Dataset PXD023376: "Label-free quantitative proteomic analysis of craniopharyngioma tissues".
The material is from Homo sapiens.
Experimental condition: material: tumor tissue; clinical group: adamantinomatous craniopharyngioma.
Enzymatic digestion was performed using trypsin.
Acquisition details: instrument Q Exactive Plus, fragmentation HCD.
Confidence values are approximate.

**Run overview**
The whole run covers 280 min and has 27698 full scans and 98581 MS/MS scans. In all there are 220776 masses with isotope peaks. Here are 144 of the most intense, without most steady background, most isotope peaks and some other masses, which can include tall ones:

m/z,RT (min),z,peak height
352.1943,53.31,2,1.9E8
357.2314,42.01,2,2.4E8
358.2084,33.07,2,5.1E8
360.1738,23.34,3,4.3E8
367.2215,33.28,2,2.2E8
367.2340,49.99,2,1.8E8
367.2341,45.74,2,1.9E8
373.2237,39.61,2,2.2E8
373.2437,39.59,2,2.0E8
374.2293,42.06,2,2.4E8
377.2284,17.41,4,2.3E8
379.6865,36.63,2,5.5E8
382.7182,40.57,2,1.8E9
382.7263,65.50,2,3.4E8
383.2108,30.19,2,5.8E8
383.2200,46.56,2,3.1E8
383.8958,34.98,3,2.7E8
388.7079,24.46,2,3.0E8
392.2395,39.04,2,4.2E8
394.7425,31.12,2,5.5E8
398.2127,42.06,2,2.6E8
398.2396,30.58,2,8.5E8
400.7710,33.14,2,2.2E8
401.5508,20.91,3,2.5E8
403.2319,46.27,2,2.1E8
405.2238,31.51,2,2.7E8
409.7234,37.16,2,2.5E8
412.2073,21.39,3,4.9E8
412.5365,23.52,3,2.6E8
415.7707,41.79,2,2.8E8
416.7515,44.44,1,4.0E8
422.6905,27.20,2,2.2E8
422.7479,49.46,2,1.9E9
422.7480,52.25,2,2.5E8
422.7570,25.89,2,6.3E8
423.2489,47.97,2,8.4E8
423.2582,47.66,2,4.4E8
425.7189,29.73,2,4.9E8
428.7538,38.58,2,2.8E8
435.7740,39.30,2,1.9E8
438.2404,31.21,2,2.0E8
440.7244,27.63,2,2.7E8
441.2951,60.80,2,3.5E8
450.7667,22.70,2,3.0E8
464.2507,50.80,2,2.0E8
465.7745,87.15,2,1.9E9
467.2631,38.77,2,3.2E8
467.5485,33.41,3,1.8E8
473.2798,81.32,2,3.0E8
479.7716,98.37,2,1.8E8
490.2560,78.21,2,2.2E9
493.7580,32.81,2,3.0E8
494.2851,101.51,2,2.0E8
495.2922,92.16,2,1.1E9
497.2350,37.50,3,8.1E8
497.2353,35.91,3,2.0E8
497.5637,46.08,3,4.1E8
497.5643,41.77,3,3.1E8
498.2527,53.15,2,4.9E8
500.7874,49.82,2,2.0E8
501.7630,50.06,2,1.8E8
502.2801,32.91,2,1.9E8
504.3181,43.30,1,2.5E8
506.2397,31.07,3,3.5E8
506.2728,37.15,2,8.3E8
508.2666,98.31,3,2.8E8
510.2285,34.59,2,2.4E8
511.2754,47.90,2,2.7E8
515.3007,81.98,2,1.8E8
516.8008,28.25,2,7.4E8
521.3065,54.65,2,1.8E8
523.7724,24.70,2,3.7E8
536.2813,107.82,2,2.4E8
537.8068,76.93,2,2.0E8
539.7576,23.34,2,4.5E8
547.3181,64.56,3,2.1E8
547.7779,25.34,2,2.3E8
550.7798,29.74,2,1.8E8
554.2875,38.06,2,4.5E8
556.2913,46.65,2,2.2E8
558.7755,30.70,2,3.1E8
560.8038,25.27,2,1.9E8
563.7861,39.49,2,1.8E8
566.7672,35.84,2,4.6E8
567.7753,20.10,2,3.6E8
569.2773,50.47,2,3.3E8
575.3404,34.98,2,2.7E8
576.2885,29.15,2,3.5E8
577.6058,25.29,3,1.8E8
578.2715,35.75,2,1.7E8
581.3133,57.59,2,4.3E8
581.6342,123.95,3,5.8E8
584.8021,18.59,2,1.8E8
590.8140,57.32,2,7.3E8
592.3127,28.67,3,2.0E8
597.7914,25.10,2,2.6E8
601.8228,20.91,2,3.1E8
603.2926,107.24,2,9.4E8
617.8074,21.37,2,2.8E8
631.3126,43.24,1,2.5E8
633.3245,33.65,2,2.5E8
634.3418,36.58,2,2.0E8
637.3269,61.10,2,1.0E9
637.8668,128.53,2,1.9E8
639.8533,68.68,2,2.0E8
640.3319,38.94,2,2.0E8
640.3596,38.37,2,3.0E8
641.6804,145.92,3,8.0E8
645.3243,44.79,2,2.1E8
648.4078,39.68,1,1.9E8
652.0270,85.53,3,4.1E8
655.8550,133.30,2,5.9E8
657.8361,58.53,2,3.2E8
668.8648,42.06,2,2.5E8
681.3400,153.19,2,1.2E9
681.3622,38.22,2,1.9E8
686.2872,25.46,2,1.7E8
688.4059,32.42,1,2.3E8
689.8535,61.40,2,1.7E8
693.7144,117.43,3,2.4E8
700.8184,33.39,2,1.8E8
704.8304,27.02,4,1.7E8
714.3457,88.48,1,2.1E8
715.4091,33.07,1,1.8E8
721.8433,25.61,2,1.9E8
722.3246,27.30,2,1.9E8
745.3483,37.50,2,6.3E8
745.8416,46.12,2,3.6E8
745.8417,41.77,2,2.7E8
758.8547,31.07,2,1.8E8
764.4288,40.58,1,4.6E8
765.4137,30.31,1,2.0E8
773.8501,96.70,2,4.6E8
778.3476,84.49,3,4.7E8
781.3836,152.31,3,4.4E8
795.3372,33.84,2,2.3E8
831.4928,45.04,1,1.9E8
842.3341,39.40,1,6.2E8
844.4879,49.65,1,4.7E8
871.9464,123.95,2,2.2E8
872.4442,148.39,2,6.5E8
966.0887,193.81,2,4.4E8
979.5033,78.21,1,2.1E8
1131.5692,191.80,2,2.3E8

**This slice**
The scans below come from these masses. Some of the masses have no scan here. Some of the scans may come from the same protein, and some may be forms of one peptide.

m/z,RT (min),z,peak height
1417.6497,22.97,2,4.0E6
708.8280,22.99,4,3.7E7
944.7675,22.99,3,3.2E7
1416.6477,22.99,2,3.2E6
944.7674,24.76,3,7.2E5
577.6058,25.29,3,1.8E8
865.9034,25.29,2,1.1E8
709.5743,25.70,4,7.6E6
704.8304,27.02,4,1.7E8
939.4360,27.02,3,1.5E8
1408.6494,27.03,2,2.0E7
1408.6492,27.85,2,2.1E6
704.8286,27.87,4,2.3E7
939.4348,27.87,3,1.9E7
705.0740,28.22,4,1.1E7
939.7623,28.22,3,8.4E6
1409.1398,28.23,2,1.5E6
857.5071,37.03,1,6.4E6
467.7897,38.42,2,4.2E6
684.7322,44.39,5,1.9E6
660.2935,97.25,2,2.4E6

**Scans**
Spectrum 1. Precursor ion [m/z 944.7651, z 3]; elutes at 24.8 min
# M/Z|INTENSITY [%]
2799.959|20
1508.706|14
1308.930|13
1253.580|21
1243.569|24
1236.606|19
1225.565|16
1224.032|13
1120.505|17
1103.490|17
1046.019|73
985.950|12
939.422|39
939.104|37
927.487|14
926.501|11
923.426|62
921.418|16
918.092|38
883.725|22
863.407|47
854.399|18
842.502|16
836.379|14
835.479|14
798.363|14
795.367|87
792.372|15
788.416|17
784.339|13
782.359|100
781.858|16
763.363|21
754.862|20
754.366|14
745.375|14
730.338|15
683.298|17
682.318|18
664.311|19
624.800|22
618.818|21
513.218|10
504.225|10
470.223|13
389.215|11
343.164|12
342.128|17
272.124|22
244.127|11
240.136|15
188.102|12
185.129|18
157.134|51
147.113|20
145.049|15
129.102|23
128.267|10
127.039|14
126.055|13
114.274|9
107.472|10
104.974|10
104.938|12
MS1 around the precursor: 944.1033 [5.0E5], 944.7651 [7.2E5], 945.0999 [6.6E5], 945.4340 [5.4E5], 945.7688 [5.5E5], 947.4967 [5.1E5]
Interpreted peaks: 147.113 -> y1; 389.215 -> y3; 664.311 -> y5; 792.372 -> y6; 863.407 -> y7; 1120.505 -> y9; 624.800 -> y10^2; 682.318 -> y11^2; 795.367 -> y13^2; 1224.032 -> y21^2; 185.129 -> b2; 683.298 -> b6; 784.339 -> b7; 1243.569 -> b12; 921.418 -> b17^2; 129.102 -> y1-18; 1103.490 -> y9-17; 763.363 -> y13-64^2; 1225.565 -> b12-18; 157.134 -> a2; 939.104 -> p-17^3; 342.128 -> PED internal; 470.223 -> PEDK internal
Plausible peptides:
1. AINSC(+57.02)HTSSLATPEDKEQAQQM(+15.99)NQK 99%

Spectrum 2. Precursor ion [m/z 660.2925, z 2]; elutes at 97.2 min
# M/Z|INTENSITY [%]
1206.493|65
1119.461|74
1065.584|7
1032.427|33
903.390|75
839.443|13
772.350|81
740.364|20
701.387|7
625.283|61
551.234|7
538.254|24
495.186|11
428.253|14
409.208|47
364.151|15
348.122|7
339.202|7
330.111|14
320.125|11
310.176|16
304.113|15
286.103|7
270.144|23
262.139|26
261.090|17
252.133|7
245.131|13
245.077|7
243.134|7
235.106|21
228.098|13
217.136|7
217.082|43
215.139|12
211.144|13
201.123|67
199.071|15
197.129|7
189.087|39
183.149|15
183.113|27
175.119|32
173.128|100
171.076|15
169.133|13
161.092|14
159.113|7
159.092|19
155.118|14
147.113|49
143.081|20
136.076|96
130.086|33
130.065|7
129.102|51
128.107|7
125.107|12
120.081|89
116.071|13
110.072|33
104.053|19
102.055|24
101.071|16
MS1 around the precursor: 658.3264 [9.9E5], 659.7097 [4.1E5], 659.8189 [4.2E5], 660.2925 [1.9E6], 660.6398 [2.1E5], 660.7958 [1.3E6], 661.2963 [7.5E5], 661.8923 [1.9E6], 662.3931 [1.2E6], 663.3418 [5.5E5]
Interpreted peaks: 147.113 -> y1; 262.139 -> y2; 409.208 -> y3; 538.254 -> y4; 625.283 -> y5; 772.350 -> y6; 903.390 -> y7; 1032.427 -> y8; 1119.461 -> y9; 1206.493 -> y10; 201.123 -> b2; 129.102 -> y1-18; 130.086 -> y1-17; 551.234 -> y9-18^2; 183.113 -> b2-18; 270.144 -> b3-18; 173.128 -> a2; 189.087 -> SE-28 internal; 199.071 -> SE-18 internal; 217.082 -> SE internal; 235.106 -> FS internal; 261.090 -> EM internal; 286.103 -> SSE-18 internal; 304.113 -> SSE internal; 330.111 -> SEM-18 internal; 348.122 -> SEM internal; 364.151 -> FSE internal; 495.186 -> SEMF internal; 102.055 -> Imm-E; 104.053 -> Imm-M; 120.081 -> Imm-F
Plausible peptides:
1. LSSEMFSEFDK 99%

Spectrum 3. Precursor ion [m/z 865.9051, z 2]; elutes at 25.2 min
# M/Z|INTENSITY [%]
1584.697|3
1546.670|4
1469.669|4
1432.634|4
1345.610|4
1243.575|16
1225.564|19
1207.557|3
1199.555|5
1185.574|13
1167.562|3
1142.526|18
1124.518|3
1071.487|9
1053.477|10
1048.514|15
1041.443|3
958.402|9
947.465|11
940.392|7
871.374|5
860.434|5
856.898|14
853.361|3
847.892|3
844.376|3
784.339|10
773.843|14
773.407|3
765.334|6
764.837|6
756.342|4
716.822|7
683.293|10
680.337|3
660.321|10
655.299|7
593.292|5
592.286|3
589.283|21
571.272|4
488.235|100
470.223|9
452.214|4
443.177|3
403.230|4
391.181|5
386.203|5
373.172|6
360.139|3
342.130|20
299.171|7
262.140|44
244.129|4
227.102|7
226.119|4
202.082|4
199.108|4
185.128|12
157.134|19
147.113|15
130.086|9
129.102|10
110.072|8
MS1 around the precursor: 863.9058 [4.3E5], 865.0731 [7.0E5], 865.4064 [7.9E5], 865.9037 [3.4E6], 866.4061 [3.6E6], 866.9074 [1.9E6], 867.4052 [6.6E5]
Against scan 1, the neutral mass is about 1101.48 Da lighter. Shared peaks include scan 1's b2, b6, b7, b12 and y1.
Interpreted peaks: 147.113 -> y1; 262.140 -> y2; 391.181 -> y3; 488.235 -> y4; 589.283 -> y5; 660.321 -> y6; 773.407 -> y7; 860.434 -> y8; 947.465 -> y9; 1048.514 -> y10; 1185.574 -> y11; 593.292 -> y11^2; 1345.610 -> y12; 1432.634 -> y13; 716.822 -> y13^2; 1546.670 -> y14; 773.843 -> y14^2; 185.128 -> b2; 299.171 -> b3; 386.203 -> b4; 683.293 -> b6; 784.339 -> b7; 871.374 -> b8; 958.402 -> b9; 1071.487 -> b10; 1142.526 -> b11; 1243.575 -> b12; 1469.669 -> b14; 1584.697 -> b15; 129.102 -> y1-18; 130.086 -> y1-17; 244.129 -> y2-18; 373.172 -> y3-18; 470.223 -> y4-18; 571.272 -> y5-18; 1167.562 -> y11-18; 764.837 -> y14-18^2; 765.334 -> y14-17^2; 853.361 -> b8-18; 940.392 -> b9-18; 1053.477 -> b10-18; 1124.518 -> b11-18; 1225.564 -> b12-18; 157.134 -> a2; 655.299 -> a6; 756.342 -> a7; 856.898 -> p-18^2; 199.108 -> TP internal; 202.082 -> NS internal; 227.102 -> PE internal; 342.130 -> PED internal; 443.177 -> TPED internal; 110.072 -> Imm-H
Plausible peptides:
1. AINSC(+57.02)HTSSLATPEDK 99%

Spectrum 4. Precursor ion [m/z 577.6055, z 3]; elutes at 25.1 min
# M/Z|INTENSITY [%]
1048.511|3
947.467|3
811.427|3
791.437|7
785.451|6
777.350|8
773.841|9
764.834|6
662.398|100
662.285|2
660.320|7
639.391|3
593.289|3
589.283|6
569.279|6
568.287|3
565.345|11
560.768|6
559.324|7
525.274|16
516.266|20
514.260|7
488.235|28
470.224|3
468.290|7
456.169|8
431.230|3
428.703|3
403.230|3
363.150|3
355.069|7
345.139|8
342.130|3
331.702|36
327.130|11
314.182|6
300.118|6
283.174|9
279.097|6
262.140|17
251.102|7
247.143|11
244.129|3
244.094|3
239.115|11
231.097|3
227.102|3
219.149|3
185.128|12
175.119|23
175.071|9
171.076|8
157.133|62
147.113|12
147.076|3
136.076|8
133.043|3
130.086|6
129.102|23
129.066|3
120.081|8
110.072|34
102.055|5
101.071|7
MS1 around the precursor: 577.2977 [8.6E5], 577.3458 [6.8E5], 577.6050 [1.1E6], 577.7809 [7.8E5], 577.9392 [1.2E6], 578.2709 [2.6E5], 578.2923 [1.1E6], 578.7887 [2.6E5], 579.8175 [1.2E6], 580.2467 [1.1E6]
The same neutral mass as scan 3, at another charge and at about the same time. Recurring here: that scan's y2, y4, y5, y6, y9, y10, y11^2 and y14^2.
Interpreted peaks: 147.113 -> y1; 262.140 -> y2; 488.235 -> y4; 589.283 -> y5; 660.320 -> y6; 947.467 -> y9; 1048.511 -> y10; 593.289 -> y11^2; 773.841 -> y14^2; 185.128 -> b2; 129.102 -> y1-18; 130.086 -> y1-17; 244.129 -> y2-18; 470.224 -> y4-18; 764.834 -> y14-18^2; 157.133 -> a2; 342.130 -> PED internal; 102.055 -> Imm-E; 110.072 -> Imm-H; 133.043 -> Imm-C(cam)
Plausible peptides:
1. AINSC(+57.02)HTSSLATPEDK 99%

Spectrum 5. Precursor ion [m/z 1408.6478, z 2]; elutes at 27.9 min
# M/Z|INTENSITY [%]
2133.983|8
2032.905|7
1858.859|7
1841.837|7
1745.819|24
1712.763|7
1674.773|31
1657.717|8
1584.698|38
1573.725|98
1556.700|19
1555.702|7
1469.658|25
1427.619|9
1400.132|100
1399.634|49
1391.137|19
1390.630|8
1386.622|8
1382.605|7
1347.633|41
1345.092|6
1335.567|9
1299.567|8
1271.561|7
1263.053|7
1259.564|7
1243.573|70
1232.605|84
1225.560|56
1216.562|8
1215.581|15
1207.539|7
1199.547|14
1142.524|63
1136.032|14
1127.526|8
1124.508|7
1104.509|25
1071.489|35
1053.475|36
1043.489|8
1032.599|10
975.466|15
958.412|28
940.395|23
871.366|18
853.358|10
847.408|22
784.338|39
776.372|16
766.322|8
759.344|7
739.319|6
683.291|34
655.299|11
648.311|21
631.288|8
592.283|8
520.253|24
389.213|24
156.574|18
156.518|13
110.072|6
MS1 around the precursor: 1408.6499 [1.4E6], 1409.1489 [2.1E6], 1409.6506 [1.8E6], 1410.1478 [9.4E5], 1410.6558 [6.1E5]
Compared with scan 1, this peptide measures about 15.99 Da lighter. The peaks in common include that scan's b6, b7, b12 and y3. Moved by the same mass: scan 1's y5 to 648.311, y6 to 776.372, y7 to 847.408, y9 to 1104.509.
Interpreted peaks: 389.213 -> y3; 520.253 -> y4; 648.311 -> y5; 776.372 -> y6; 847.408 -> y7; 975.466 -> y8; 1104.509 -> y9; 1232.605 -> y10; 1347.633 -> y11; 1573.725 -> y13; 1674.773 -> y14; 1745.819 -> y15; 2133.983 -> y19; 1136.032 -> y20^2; 1259.564 -> y22^2; 683.291 -> b6; 784.338 -> b7; 871.366 -> b8; 958.412 -> b9; 1071.489 -> b10; 1142.524 -> b11; 1243.573 -> b12; 1469.658 -> b14; 1584.698 -> b15; 1841.837 -> b17; 1271.561 -> b23^2; 631.288 -> y5-17; 759.344 -> y6-17; 1215.581 -> y10-17; 1555.702 -> y13-18; 1556.700 -> y13-17; 1127.526 -> y20-17^2; 1207.539 -> y21-17^2; 766.322 -> b7-18; 853.358 -> b8-18; 940.395 -> b9-18; 1053.475 -> b10-18; 1124.508 -> b11-18; 1225.560 -> b12-18; 1263.053 -> b23-17^2; 655.299 -> a6; 1043.489 -> a10; 1399.634 -> p-18^2; 1400.132 -> p-17^2; 110.072 -> Imm-H
Plausible peptides:
1. AINSC(+57.02)HTSSLATPEDKEQAQQMNQK 99%

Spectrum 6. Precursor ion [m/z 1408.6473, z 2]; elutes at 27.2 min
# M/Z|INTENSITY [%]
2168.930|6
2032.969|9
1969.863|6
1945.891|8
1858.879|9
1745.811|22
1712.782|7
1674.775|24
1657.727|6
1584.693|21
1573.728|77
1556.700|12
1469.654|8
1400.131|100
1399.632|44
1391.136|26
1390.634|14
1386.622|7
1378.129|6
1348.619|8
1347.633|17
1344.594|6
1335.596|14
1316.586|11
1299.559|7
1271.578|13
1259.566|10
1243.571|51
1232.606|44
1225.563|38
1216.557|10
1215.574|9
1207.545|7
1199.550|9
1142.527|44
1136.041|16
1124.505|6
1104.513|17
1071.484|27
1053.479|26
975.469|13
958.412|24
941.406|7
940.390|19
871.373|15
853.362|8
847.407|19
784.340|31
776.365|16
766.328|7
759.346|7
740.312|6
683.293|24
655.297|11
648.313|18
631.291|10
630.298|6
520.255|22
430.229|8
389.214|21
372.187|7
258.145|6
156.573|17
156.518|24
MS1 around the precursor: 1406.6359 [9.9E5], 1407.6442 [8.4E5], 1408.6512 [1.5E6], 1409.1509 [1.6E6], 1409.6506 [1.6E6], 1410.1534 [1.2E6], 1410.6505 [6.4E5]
The same precursor as scan 5. Recurring here: that scan's y9, y10, y11, y13, y14, y15, y20^2 and y22^2.
Interpreted peaks: 389.214 -> y3; 520.255 -> y4; 648.313 -> y5; 776.365 -> y6; 847.407 -> y7; 975.469 -> y8; 1104.513 -> y9; 1232.606 -> y10; 1347.633 -> y11; 1573.728 -> y13; 1674.775 -> y14; 1745.811 -> y15; 1858.879 -> y16; 2032.969 -> y18; 1136.041 -> y20^2; 1259.566 -> y22^2; 1316.586 -> y23^2; 683.293 -> b6; 784.340 -> b7; 871.373 -> b8; 958.412 -> b9; 1071.484 -> b10; 1142.527 -> b11; 1243.571 -> b12; 1469.654 -> b14; 1584.693 -> b15; 1712.782 -> b16; 1271.578 -> b23^2; 1335.596 -> b24^2; 258.145 -> y2-17; 372.187 -> y3-17; 631.291 -> y5-17; 759.346 -> y6-17; 1215.574 -> y10-17; 1556.700 -> y13-17; 1207.545 -> y21-17^2; 766.328 -> b7-18; 853.362 -> b8-18; 940.390 -> b9-18; 1053.479 -> b10-18; 1124.505 -> b11-18; 1225.563 -> b12-18; 655.297 -> a6; 1399.632 -> p-18^2; 1400.131 -> p-17^2
Plausible peptides:
1. AINSC(+57.02)HTSSLATPEDKEQAQQMNQK 99%

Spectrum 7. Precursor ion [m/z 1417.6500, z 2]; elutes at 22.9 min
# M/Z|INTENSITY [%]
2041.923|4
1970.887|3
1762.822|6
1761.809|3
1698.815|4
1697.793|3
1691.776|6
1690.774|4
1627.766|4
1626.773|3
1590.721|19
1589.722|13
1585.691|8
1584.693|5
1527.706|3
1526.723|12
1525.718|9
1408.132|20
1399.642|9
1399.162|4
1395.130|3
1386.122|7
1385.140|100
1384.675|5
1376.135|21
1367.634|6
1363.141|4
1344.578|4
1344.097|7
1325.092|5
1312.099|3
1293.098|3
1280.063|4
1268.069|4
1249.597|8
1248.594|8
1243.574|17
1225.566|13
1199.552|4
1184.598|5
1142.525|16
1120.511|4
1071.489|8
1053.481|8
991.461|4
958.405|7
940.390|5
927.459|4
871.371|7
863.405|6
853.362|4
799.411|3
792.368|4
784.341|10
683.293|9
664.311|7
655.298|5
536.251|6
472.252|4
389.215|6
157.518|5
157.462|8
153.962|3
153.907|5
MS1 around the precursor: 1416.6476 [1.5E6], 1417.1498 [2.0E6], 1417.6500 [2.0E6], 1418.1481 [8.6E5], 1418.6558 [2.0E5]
Interpreted peaks: 389.215 -> y3; 536.251 -> y4; 664.311 -> y5; 792.368 -> y6; 863.405 -> y7; 991.461 -> y8; 1120.511 -> y9; 1248.594 -> y10; 1589.722 -> y13; 1690.774 -> y14; 1761.809 -> y15; 683.293 -> b6; 784.341 -> b7; 871.371 -> b8; 958.405 -> b9; 1071.489 -> b10; 1142.525 -> b11; 1243.574 -> b12; 1584.693 -> b15; 472.252 -> y4-64; 799.411 -> y7-64; 927.459 -> y8-64; 1184.598 -> y10-64; 1525.718 -> y13-64; 1626.773 -> y14-64; 853.362 -> b8-18; 940.390 -> b9-18; 1053.481 -> b10-18; 1225.566 -> b12-18; 655.298 -> a6; 1408.132 -> p-17^2; 1249.597 -> y10+i; 1526.723 -> y13-64+i; 1585.691 -> b15+i; 1590.721 -> y13+i; 1627.766 -> y14-64+i; 1691.776 -> y14+i; 1762.822 -> y15+i
Plausible peptides:
1. AINSC(+57.02)HTSSLATPEDKEQAQQM(+15.99)NQK as its M+2 isotope 99%

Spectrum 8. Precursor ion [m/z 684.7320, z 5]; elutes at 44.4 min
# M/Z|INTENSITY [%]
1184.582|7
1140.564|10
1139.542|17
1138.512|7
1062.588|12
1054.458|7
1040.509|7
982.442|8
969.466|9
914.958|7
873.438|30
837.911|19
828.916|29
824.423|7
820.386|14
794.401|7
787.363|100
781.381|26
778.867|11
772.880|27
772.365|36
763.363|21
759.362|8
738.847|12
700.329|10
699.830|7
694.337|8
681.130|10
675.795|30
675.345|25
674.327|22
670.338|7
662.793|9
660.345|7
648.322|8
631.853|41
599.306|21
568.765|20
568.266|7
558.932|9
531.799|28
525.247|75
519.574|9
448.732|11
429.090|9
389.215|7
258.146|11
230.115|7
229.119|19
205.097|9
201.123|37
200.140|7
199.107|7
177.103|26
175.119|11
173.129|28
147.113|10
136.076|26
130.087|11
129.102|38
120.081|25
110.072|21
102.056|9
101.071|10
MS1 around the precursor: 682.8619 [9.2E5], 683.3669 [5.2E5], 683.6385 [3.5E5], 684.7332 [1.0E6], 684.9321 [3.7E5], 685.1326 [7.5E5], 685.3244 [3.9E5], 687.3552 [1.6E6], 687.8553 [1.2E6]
Interpreted peaks: 147.113 -> y1; 389.215 -> y3; 648.322 -> y5; 674.327 -> y11^2; 738.847 -> y12^2; 787.363 -> y13^2; 525.247 -> y13^3; 558.932 -> y14^3; 205.097 -> b2; 694.337 -> b12^2; 781.381 -> b14^2; 837.911 -> b15^2; 873.438 -> b16^2; 129.102 -> y1-18; 130.087 -> y1-17; 258.146 -> y2-17; 778.867 -> y13-17^2; 772.365 -> b14-18^2; 828.916 -> b15-18^2; 914.958 -> b17-18^2; 177.103 -> a2; 681.130 -> p-18^5; 173.129 -> SL-28 internal; 199.107 -> TP internal; 201.123 -> SL internal; 101.071 -> Imm-Q; 102.056 -> Imm-E; 110.072 -> Imm-H; 120.081 -> Imm-F
Plausible peptides:
1. GFITK(+57.02)AINSC(+57.02)HTSSLATPEDKEQAQQMNQK 25%
2. GFITKAINSC(+57.02)H(+57.02)TSSLATPEDKEQAQQMNQK 10%

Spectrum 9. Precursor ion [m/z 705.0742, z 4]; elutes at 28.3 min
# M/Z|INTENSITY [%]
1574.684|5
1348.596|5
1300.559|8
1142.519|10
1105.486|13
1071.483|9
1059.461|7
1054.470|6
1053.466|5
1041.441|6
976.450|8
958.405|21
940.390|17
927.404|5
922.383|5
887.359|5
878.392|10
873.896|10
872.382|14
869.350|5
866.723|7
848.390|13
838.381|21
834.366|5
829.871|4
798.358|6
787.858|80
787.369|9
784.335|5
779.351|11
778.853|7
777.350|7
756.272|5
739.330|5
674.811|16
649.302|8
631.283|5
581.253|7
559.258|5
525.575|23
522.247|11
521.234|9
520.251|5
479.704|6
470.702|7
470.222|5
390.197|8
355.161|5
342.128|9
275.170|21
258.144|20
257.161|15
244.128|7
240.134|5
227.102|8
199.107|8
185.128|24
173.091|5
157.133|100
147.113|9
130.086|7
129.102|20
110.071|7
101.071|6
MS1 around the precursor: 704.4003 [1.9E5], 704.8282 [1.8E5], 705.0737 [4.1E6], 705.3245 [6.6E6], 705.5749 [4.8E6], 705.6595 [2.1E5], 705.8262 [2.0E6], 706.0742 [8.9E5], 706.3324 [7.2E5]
Compared with scan 5, the neutral mass is about 0.99 Da heavier. Shared peaks include that scan's b7, b9, b10 and b11. Shifted by that mass: that scan's y3 to 390.197, y4 to 521.234, y5 to 649.302, y6 to 777.350, y7 to 848.390.
Interpreted peaks: 147.113 -> y1; 275.170 -> y2; 390.197 -> y3; 521.234 -> y4; 649.302 -> y5; 777.350 -> y6; 848.390 -> y7; 976.450 -> y8; 1105.486 -> y9; 1348.596 -> y11; 674.811 -> y11^2; 739.330 -> y12^2; 1574.684 -> y13; 787.858 -> y13^2; 525.575 -> y13^3; 838.381 -> y14^2; 559.258 -> y14^3; 873.896 -> y15^2; 878.392 -> y23^3; 185.128 -> b2; 784.335 -> b7; 958.405 -> b9; 479.704 -> b9^2; 1071.483 -> b10; 1142.519 -> b11; 129.102 -> y1-18; 130.086 -> y1-17; 257.161 -> y2-18; 258.144 -> y2-17; 778.853 -> y13-18^2; 779.351 -> y13-17^2; 829.871 -> y14-17^2; 940.390 -> b9-18; 470.702 -> b9-18^2; 1053.466 -> b10-18; 1054.470 -> b10-17; 157.133 -> a2; 173.091 -> AT internal; 199.107 -> TP internal; 227.102 -> PE internal; 244.128 -> DK internal; 342.128 -> PED internal; 470.222 -> PEDK internal; 101.071 -> Imm-Q; 110.071 -> Imm-H
Plausible peptides:
1. AINSC(+57.02)HTSSLATPEDKEQAQQMN(+0.98)QK 98%

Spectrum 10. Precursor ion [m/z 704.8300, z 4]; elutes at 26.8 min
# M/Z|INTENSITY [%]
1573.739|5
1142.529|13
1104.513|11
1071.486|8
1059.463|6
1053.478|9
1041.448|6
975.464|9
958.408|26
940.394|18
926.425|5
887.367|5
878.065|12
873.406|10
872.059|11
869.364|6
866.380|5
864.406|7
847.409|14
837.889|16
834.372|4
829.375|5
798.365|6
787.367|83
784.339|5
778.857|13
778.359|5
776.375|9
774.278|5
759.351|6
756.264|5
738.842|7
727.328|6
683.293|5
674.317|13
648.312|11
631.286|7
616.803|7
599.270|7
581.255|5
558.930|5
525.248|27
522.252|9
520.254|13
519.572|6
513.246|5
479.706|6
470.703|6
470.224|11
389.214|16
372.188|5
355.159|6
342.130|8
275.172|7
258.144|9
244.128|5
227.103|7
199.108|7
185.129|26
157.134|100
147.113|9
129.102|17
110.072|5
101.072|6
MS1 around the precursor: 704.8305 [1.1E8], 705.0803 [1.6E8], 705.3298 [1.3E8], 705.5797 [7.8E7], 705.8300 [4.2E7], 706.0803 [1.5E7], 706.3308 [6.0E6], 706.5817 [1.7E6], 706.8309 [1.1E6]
Same neutral mass as scan 5, in a different charge state. The peaks in common include that scan's y3, y4, y5, y6, y7, y8, y9 and y13.
Interpreted peaks: 147.113 -> y1; 275.172 -> y2; 389.214 -> y3; 520.254 -> y4; 648.312 -> y5; 776.375 -> y6; 847.409 -> y7; 975.464 -> y8; 1104.513 -> y9; 616.803 -> y10^2; 674.317 -> y11^2; 738.842 -> y12^2; 1573.739 -> y13; 787.367 -> y13^2; 525.248 -> y13^3; 837.889 -> y14^2; 558.930 -> y14^3; 873.406 -> y15^2; 878.065 -> y23^3; 185.129 -> b2; 683.293 -> b6; 784.339 -> b7; 958.408 -> b9; 479.706 -> b9^2; 1071.486 -> b10; 1142.529 -> b11; 129.102 -> y1-18; 258.144 -> y2-17; 372.188 -> y3-17; 631.286 -> y5-17; 759.351 -> y6-17; 778.359 -> y13-18^2; 778.857 -> y13-17^2; 829.375 -> y14-17^2; 864.406 -> y15-18^2; 940.394 -> b9-18; 470.703 -> b9-18^2; 1053.478 -> b10-18; 157.134 -> a2; 199.108 -> TP internal; 227.103 -> PE internal; 244.128 -> DK internal; 342.130 -> PED internal; 470.224 -> PEDK internal; 599.270 -> PEDKE internal; 727.328 -> PEDKEQ internal; 101.072 -> Imm-Q; 110.072 -> Imm-H
Plausible peptides:
1. AINSC(+57.02)HTSSLATPEDKEQAQQMNQK 99%

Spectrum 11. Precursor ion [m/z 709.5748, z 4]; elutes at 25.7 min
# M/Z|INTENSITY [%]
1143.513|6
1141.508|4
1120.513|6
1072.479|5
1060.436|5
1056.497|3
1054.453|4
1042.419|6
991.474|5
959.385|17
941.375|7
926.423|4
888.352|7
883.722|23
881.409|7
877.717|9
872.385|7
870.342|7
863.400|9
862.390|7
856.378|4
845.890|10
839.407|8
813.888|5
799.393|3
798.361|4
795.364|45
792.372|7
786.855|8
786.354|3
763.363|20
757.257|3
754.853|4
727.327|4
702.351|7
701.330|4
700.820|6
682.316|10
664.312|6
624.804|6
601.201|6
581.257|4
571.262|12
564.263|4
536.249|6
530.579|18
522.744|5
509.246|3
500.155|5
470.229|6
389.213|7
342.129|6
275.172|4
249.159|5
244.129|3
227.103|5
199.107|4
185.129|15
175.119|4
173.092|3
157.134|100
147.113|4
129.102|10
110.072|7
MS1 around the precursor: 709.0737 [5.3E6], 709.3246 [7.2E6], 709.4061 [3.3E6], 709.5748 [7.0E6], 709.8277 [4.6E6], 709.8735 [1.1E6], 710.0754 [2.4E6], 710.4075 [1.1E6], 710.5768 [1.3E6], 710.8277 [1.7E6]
Interpreted peaks: 147.113 -> y1; 275.172 -> y2; 389.213 -> y3; 536.249 -> y4; 664.312 -> y5; 792.372 -> y6; 863.400 -> y7; 991.474 -> y8; 1120.513 -> y9; 624.804 -> y10^2; 682.316 -> y11^2; 795.364 -> y13^2; 530.579 -> y13^3; 845.890 -> y14^2; 564.263 -> y14^3; 881.409 -> y15^2; 883.722 -> y23^3; 185.129 -> b2; 959.385 -> b9; 1072.479 -> b10; 1143.513 -> b11; 129.102 -> y1-18; 763.363 -> y13-64^2; 786.354 -> y13-18^2; 786.855 -> y13-17^2; 813.888 -> y14-64^2; 941.375 -> b9-18; 1054.453 -> b10-18; 727.327 -> b14-17^2; 157.134 -> a2; 173.092 -> AT internal; 199.107 -> TP internal; 227.103 -> PE internal; 244.129 -> DK internal; 342.129 -> PED internal; 500.155 -> N(+0.98)SC(+57.02)H internal; 110.072 -> Imm-H
Plausible peptides:
1. AIN(+0.98)SC(+57.02)HTSSLATPEDKEQAQQM(+15.99)NQK as its M+2 isotope 90%

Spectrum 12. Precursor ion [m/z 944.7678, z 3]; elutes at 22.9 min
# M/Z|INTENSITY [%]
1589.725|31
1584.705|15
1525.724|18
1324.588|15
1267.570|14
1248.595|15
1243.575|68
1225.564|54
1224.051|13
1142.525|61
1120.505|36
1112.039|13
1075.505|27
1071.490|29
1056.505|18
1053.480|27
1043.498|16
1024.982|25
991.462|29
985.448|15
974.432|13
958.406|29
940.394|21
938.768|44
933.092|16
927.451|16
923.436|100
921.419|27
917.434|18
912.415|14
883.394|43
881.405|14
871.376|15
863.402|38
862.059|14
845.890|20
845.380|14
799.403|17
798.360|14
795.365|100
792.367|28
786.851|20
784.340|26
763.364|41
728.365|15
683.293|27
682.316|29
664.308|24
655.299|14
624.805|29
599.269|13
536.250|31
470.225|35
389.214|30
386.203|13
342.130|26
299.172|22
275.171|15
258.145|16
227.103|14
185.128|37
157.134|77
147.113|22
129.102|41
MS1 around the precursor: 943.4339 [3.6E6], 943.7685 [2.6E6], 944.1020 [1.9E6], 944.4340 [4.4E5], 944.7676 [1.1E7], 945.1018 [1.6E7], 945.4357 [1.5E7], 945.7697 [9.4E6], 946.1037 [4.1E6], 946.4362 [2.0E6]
The same precursor as scan 1, but 2 min earlier. Shared peaks include scan 1's y5, y6, y7, y9, y10^2, y11^2, y13^2 and y21^2.
Interpreted peaks: 147.113 -> y1; 275.171 -> y2; 389.214 -> y3; 536.250 -> y4; 664.308 -> y5; 792.367 -> y6; 863.402 -> y7; 991.462 -> y8; 1120.505 -> y9; 1248.595 -> y10; 624.805 -> y10^2; 682.316 -> y11^2; 1589.725 -> y13; 795.365 -> y13^2; 845.890 -> y14^2; 881.405 -> y15^2; 1024.982 -> y18^2; 1075.505 -> y19^2; 1224.051 -> y21^2; 1267.570 -> y22^2; 845.380 -> y22^3; 1324.588 -> y23^2; 883.394 -> y23^3; 185.128 -> b2; 299.172 -> b3; 386.203 -> b4; 683.293 -> b6; 784.340 -> b7; 871.376 -> b8; 958.406 -> b9; 1071.490 -> b10; 1142.525 -> b11; 1243.575 -> b12; 1584.705 -> b15; 921.419 -> b17^2; 985.448 -> b18^2; 129.102 -> y1-18; 258.145 -> y2-17; 728.365 -> y6-64; 799.403 -> y7-64; 974.432 -> y8-17; 1056.505 -> y9-64; 1525.724 -> y13-64; 763.364 -> y13-64^2; 786.851 -> y13-17^2; 940.394 -> b9-18; 1053.480 -> b10-18; 1225.564 -> b12-18; 912.415 -> b17-18^2; 157.134 -> a2; 655.299 -> a6; 1043.498 -> a10; 923.436 -> p-64^3; 938.768 -> p-18^3; 227.103 -> PE internal; 342.130 -> PED internal; 470.225 -> PEDK internal; 599.269 -> PEDKE internal
Plausible peptides:
1. AINSC(+57.02)HTSSLATPEDKEQAQQM(+15.99)NQK 99%

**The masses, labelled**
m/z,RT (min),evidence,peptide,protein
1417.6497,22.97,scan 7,AINSC(+57.02)HTSSLATPEDKEQAQQM(+15.99)NQK as its M+2 isotope,PRL
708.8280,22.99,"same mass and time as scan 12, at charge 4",AINSC(+57.02)HTSSLATPEDKEQAQQM(+15.99)NQK,PRL
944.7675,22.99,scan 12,AINSC(+57.02)HTSSLATPEDKEQAQQM(+15.99)NQK,PRL
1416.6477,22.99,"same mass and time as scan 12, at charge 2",AINSC(+57.02)HTSSLATPEDKEQAQQM(+15.99)NQK,PRL
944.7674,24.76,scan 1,AINSC(+57.02)HTSSLATPEDKEQAQQM(+15.99)NQK,PRL
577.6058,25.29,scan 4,AINSC(+57.02)HTSSLATPEDK,PRL
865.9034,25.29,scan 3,AINSC(+57.02)HTSSLATPEDK,PRL
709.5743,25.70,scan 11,AIN(+0.98)SC(+57.02)HTSSLATPEDKEQAQQM(+15.99)NQK as its M+2 isotope,PRL
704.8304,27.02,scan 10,AINSC(+57.02)HTSSLATPEDKEQAQQMNQK,PRL
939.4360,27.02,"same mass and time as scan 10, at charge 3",AINSC(+57.02)HTSSLATPEDKEQAQQMNQK,PRL
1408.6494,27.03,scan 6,AINSC(+57.02)HTSSLATPEDKEQAQQMNQK,PRL
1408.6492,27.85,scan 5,AINSC(+57.02)HTSSLATPEDKEQAQQMNQK,PRL
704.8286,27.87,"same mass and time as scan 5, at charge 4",AINSC(+57.02)HTSSLATPEDKEQAQQMNQK,PRL
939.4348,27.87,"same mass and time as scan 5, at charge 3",AINSC(+57.02)HTSSLATPEDKEQAQQMNQK,PRL
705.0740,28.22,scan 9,AINSC(+57.02)HTSSLATPEDKEQAQQMN(+0.98)QK,PRL
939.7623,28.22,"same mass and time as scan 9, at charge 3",AINSC(+57.02)HTSSLATPEDKEQAQQMN(+0.98)QK,PRL
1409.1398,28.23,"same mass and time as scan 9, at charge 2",AINSC(+57.02)HTSSLATPEDKEQAQQMN(+0.98)QK,PRL
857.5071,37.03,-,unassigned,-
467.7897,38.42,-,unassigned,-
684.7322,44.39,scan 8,GFITK(+57.02)AINSC(+57.02)HTSSLATPEDKEQAQQMNQK (only a guess),"PRL, if the peptide is right"
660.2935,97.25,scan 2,LSSEMFSEFDK,PRL

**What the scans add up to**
- Scans 1, 2, 3, 4, 5, 6, 7, 9, 10, 11 and 12: 3 peptides of Prolactin (PRL, P01236). These scans cover residues 60-70 and 82-106 of its 227 residues. Scan 8 may belong here too.